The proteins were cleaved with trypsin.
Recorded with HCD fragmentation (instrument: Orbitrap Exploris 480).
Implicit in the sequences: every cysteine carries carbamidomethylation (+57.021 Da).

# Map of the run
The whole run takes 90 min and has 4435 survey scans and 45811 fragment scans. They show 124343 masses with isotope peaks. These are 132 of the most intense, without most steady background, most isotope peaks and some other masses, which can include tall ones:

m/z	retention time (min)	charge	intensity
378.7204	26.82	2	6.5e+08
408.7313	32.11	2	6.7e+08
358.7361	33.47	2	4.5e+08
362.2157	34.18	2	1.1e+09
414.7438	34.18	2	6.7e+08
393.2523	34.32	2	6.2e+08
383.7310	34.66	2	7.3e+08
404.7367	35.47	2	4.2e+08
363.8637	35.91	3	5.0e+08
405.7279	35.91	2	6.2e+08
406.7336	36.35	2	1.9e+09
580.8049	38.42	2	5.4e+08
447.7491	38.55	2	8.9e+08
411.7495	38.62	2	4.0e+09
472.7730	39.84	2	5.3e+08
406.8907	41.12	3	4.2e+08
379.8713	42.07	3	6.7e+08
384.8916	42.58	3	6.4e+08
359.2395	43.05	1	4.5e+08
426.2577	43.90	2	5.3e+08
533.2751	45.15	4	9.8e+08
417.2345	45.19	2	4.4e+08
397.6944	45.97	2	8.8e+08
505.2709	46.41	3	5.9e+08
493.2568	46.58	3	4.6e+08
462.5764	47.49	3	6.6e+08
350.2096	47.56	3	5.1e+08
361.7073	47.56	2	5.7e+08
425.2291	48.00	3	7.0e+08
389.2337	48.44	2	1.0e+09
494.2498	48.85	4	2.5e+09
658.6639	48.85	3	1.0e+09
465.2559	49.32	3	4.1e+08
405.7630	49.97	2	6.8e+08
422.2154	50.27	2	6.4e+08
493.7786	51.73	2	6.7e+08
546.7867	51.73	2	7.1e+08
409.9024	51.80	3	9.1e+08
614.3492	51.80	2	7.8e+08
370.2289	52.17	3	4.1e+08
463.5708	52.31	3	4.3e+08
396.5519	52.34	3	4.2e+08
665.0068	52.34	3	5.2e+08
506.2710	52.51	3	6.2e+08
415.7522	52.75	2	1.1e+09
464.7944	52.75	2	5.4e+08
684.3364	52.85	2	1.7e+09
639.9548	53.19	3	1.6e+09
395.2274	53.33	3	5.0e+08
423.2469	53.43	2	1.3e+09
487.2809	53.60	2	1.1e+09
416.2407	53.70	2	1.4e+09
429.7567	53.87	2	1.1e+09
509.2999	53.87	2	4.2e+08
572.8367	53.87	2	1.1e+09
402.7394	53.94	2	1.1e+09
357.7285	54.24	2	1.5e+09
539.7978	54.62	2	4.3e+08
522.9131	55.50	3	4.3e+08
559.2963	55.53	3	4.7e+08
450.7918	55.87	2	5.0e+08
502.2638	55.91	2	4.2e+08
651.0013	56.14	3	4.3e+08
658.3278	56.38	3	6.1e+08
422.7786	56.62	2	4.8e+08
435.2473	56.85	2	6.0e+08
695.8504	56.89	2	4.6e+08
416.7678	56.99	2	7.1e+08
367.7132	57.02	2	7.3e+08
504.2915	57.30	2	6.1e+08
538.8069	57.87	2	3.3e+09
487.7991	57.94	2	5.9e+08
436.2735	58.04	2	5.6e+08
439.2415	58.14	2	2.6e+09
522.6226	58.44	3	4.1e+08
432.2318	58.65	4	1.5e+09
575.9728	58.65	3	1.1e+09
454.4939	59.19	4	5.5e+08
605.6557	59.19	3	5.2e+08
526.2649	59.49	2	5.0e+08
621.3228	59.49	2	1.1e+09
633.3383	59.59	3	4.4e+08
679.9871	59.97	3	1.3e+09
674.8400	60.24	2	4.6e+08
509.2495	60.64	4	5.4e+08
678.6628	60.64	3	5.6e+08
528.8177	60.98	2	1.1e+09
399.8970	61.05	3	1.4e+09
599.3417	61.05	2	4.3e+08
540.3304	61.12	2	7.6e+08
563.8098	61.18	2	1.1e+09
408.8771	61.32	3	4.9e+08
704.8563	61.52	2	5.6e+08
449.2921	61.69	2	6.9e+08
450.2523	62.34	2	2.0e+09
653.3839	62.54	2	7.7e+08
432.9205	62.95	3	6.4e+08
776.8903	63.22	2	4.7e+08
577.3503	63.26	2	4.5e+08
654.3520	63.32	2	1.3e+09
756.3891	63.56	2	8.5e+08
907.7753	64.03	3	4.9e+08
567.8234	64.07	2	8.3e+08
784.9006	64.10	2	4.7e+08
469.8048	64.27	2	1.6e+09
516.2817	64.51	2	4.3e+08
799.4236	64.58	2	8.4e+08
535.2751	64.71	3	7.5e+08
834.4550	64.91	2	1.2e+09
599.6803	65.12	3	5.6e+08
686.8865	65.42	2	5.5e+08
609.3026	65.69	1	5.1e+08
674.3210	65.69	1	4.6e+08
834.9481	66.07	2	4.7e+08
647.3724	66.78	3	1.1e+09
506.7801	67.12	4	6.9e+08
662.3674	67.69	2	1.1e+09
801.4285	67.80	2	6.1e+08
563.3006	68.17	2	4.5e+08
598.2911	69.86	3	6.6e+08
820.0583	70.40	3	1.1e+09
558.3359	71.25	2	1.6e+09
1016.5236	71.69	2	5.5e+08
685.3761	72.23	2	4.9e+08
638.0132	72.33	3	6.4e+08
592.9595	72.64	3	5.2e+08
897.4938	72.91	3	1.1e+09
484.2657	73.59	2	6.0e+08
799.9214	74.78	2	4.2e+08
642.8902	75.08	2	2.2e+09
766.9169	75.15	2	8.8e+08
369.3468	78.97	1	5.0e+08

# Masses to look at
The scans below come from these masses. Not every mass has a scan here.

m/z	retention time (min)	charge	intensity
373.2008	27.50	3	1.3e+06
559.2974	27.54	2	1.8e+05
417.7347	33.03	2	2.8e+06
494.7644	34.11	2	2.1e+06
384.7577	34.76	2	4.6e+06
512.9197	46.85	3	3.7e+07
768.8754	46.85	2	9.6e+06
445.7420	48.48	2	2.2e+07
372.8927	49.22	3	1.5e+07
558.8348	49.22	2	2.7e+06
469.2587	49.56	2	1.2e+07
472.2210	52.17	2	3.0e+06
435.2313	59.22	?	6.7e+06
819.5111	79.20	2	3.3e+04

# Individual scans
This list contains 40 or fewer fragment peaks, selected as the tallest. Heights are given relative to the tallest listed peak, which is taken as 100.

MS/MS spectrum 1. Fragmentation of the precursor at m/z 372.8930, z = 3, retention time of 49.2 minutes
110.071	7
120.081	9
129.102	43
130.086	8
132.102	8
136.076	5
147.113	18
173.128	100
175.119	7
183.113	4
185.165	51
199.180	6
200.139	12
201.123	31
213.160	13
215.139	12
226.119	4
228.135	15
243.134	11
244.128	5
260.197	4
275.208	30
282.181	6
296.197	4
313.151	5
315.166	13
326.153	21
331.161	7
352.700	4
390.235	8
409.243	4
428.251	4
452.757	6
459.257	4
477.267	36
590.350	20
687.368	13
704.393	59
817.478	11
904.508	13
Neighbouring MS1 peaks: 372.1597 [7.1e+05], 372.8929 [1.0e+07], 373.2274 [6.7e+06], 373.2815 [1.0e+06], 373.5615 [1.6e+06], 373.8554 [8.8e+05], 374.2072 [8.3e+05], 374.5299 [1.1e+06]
Best hit: VLSINISDKK (0.99)
Peak identities:
147.113 y1
275.208 y2
390.235 y3
477.267 y4
590.350 y5
704.393 y6
352.700 y6^2
817.478 y7
409.243 y7^2
904.508 y8
452.757 y8^2
213.160 b2
129.102 y1-H2O
130.086 y1-NH3
459.257 y4-H2O
687.368 y6-NH3
282.181 b3-H2O
185.165 a2
173.128 internal LS-CO
183.113 internal LS-H2O
200.139 internal IN-CO
201.123 internal LS
228.135 internal IN
244.128 internal DK
313.151 internal SDK-H2O
315.166 internal SIN
331.161 internal SDK
428.251 internal LSIN

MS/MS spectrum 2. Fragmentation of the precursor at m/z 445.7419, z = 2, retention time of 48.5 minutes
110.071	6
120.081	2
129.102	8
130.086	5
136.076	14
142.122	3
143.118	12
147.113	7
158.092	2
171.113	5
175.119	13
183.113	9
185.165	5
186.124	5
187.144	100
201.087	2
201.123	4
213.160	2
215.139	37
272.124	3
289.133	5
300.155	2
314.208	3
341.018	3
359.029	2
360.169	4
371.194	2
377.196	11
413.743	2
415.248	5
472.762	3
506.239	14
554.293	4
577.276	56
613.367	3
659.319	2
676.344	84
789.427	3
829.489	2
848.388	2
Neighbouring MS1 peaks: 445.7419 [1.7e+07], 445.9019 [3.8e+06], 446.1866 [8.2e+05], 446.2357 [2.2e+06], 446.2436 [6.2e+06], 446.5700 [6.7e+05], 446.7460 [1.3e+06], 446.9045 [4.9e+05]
Best hit: TLVAEAMR (0.99)
Peak identities:
175.119 y1
377.196 y3
506.239 y4
577.276 y5
676.344 y6
789.427 y7
215.139 b2
314.208 b3
158.092 y1-NH3
289.133 y2-NH3
360.169 y3-NH3
659.319 y6-NH3
187.144 a2
143.118 internal VA-CO
171.113 internal VA
185.165 internal LV-CO
201.087 internal AE
213.160 internal LV
272.124 internal AEA
300.155 internal VAE
371.194 internal VAEA

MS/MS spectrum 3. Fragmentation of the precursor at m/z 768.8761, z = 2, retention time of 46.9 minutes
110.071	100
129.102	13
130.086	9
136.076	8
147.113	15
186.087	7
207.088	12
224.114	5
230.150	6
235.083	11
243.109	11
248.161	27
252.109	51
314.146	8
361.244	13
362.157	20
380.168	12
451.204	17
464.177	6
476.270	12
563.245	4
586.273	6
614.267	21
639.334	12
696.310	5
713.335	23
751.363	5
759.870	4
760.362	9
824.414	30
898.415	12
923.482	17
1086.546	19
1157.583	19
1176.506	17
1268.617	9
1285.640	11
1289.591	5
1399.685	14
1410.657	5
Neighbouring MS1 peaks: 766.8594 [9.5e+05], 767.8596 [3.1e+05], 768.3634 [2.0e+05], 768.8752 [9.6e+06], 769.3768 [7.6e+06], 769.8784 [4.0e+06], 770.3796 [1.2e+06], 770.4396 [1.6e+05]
Best hit: HNQAYVGQYDLTK (0.99)
Peak identities:
147.113 y1
248.161 y2
361.244 y3
476.270 y4
639.334 y5
824.414 y7
923.482 y8
1086.546 y9
1157.583 y10
1285.640 y11
1399.685 y12
252.109 b2
380.168 b3
451.204 b4
614.267 b5
713.335 b6
898.415 b8
1176.506 b10
1289.591 b11
129.102 y1-H2O
130.086 y1-NH3
230.150 y2-H2O
1268.617 y11-NH3
235.083 b2-NH3
362.157 b3-H2O
696.310 b6-NH3
224.114 a2
586.273 a5
759.870 parent-H2O^2
760.362 parent-NH3^2
186.087 internal GQ
243.109 internal NQ
314.146 internal NQA
464.177 internal GQYD
110.071 imm H
136.076 imm Y

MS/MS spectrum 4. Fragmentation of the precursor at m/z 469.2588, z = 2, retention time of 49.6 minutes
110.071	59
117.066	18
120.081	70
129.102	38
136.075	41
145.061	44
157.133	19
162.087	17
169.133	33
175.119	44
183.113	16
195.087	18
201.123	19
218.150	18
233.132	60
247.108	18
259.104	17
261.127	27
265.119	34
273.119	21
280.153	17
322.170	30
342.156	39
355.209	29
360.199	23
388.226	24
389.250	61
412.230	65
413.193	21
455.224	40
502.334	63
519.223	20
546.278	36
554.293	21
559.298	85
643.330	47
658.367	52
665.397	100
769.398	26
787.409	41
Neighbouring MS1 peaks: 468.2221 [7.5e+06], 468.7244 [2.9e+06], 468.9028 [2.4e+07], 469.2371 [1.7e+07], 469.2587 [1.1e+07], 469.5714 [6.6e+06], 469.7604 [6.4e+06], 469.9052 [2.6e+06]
Best hit: SGQYITLR (0.99)
Peak identities:
175.119 y1
389.250 y3
502.334 y4
665.397 y5
145.061 b2
273.119 b3
388.226 y6-H2O^2
117.066 a2
136.075 imm Y
Looks chimeric with: M(ox)LSGGGVEVFGHAK (3+, m/z 468.90): y2 218.150, b2 261.127, y3 355.209, y4 412.230, b6 519.223, y5 559.298, y6 658.367, y7 787.409

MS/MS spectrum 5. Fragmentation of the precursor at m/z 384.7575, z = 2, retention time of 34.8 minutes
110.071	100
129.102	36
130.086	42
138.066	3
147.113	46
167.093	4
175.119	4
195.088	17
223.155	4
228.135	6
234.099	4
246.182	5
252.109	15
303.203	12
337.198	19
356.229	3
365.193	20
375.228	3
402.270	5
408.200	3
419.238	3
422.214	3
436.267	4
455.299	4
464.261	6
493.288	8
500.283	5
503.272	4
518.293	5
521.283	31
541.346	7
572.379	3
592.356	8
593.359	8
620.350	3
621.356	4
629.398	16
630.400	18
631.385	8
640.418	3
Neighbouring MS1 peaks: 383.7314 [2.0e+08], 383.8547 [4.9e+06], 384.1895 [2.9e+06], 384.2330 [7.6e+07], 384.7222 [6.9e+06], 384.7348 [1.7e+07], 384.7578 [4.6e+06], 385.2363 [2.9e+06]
Best hit: unknown

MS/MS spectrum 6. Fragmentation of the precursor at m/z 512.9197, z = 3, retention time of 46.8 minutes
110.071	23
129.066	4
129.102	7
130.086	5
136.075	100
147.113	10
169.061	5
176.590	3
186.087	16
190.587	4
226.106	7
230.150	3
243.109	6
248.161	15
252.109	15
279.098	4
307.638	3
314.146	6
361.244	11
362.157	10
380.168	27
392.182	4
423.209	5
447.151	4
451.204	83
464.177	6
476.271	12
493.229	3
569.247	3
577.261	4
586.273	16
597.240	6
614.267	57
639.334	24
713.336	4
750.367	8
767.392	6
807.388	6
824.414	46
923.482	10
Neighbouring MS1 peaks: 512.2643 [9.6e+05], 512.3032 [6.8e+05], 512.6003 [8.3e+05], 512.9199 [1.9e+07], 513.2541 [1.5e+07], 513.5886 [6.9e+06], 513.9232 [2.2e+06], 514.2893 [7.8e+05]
The same neutral mass as scan 3, at another charge and at about the same time. The peaks in common include that scan's b6, y1, y2, y3, y4, y5, y7 and y8.
Best hit: HNQAYVGQYDLTK (0.99)
Peak identities:
147.113 y1
248.161 y2
361.244 y3
476.271 y4
639.334 y5
767.392 y6
824.414 y7
923.482 y8
252.109 b2
380.168 b3
190.587 b3^2
451.204 b4
226.106 b4^2
614.267 b5
307.638 b5^2
713.336 b6
129.102 y1-H2O
130.086 y1-NH3
230.150 y2-H2O
750.367 y6-NH3
807.388 y7-NH3
362.157 b3-H2O
597.240 b5-NH3
423.209 a4
586.273 a5
186.087 internal GQ
243.109 internal NQ
279.098 internal YD
314.146 internal NQA
392.182 internal YDL
464.177 internal GQYD
493.229 internal YDLT
110.071 imm H
136.075 imm Y

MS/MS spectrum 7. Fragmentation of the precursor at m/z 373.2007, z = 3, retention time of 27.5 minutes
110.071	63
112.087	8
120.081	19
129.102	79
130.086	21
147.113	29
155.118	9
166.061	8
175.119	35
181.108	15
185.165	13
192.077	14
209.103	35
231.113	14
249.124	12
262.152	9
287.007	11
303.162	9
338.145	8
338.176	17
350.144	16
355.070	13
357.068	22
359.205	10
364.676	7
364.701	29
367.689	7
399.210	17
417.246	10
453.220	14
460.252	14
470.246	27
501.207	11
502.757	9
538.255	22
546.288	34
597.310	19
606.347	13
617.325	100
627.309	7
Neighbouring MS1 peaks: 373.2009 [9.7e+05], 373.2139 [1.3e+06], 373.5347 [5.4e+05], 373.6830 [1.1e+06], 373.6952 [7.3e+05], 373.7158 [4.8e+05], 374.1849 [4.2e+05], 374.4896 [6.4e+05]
Best hit: IVGNHHTPSR (0.99)
Peak identities:
175.119 y1
262.152 y2
359.205 y3
460.252 y4
597.310 y5
367.689 y6^2
453.220 y8^2
502.757 y9^2
185.165 a2
110.071 imm H
112.087 imm R-NH3

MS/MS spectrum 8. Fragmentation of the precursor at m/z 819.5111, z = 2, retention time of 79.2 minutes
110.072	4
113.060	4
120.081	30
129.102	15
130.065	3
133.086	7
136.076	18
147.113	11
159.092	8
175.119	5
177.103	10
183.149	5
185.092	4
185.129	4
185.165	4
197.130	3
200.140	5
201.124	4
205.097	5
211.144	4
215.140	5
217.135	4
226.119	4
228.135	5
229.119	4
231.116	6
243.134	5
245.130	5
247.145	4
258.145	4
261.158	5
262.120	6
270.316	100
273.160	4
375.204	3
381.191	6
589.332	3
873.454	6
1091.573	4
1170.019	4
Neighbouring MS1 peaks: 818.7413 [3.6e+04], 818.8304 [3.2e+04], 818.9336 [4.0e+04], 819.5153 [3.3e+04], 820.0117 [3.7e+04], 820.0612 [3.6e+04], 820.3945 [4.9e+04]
Best hit: none found

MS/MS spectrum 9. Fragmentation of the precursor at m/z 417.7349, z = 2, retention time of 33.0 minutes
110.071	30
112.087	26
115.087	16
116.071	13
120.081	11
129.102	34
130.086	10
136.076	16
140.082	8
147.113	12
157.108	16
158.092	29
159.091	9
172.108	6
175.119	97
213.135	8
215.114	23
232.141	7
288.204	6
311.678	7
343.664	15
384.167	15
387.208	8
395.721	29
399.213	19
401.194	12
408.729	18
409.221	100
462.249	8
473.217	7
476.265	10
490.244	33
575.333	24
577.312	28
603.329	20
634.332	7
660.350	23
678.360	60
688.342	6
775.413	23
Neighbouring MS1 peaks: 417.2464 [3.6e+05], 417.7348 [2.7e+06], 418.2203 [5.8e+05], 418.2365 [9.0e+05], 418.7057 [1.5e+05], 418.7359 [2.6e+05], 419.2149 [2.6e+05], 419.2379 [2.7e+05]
Best hit: RTTMIGR (0.99)
Peak identities:
175.119 y1
232.141 y2
476.265 y4
577.312 y5
678.360 y6
490.244 b4
603.329 b5
660.350 b6
157.108 y1-H2O
158.092 y1-NH3
215.114 y2-NH3
473.217 b4-NH3
462.249 a4
575.333 a5
408.729 parent-H2O^2
409.221 parent-NH3^2
112.087 imm R-NH3

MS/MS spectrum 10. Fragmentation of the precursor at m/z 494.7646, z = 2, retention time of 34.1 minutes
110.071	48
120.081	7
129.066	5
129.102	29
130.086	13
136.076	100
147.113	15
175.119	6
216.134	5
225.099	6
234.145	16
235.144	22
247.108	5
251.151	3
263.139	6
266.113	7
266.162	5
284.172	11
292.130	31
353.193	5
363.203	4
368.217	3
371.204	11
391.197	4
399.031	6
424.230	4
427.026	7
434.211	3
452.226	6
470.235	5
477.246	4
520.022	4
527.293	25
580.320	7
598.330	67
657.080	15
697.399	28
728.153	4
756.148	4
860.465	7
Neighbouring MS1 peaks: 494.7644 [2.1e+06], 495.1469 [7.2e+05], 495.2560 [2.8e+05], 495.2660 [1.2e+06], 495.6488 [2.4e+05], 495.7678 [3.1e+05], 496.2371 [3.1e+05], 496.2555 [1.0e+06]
Best hit: GAYVAGVSHK (0.99)
Peak identities:
147.113 y1
284.172 y2
371.204 y3
527.293 y5
598.330 y6
697.399 y7
860.465 y8
129.066 b2
292.130 b3
391.197 b4
129.102 y1-H2O
130.086 y1-NH3
266.162 y2-H2O
353.193 y3-H2O
580.320 y6-H2O
363.203 a4
225.099 internal SH
235.144 internal YV-CO
263.139 internal YV
110.071 imm H
136.076 imm Y

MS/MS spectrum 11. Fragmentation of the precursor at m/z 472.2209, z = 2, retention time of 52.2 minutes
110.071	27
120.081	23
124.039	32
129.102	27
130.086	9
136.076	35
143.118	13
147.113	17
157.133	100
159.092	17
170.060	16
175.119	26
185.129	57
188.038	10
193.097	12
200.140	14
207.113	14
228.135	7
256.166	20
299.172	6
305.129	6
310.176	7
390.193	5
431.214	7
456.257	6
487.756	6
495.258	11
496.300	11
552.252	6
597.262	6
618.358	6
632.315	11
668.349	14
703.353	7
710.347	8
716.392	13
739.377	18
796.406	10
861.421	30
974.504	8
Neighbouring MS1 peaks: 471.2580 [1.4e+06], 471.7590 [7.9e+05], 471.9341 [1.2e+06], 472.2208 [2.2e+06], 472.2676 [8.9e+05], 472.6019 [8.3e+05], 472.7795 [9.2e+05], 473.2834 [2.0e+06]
Best hit: GM(ox)PGFSFGK (0.90)
Peak identities:
147.113 y1
739.377 y7
129.102 y1-H2O
130.086 y1-NH3
120.081 imm F

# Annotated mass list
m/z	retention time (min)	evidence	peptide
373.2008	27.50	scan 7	IVGNHHTPSR
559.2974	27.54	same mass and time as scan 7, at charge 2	IVGNHHTPSR
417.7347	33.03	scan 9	RTTMIGR
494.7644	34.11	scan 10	GAYVAGVSHK
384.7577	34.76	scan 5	unknown
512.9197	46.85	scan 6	HNQAYVGQYDLTK
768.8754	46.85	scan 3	HNQAYVGQYDLTK
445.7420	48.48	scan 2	TLVAEAMR
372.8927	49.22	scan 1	VLSINISDKK
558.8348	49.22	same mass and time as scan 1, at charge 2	VLSINISDKK
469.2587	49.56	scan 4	SGQYITLR
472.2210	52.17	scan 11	GM(ox)PGFSFGK
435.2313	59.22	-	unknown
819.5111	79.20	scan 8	unknown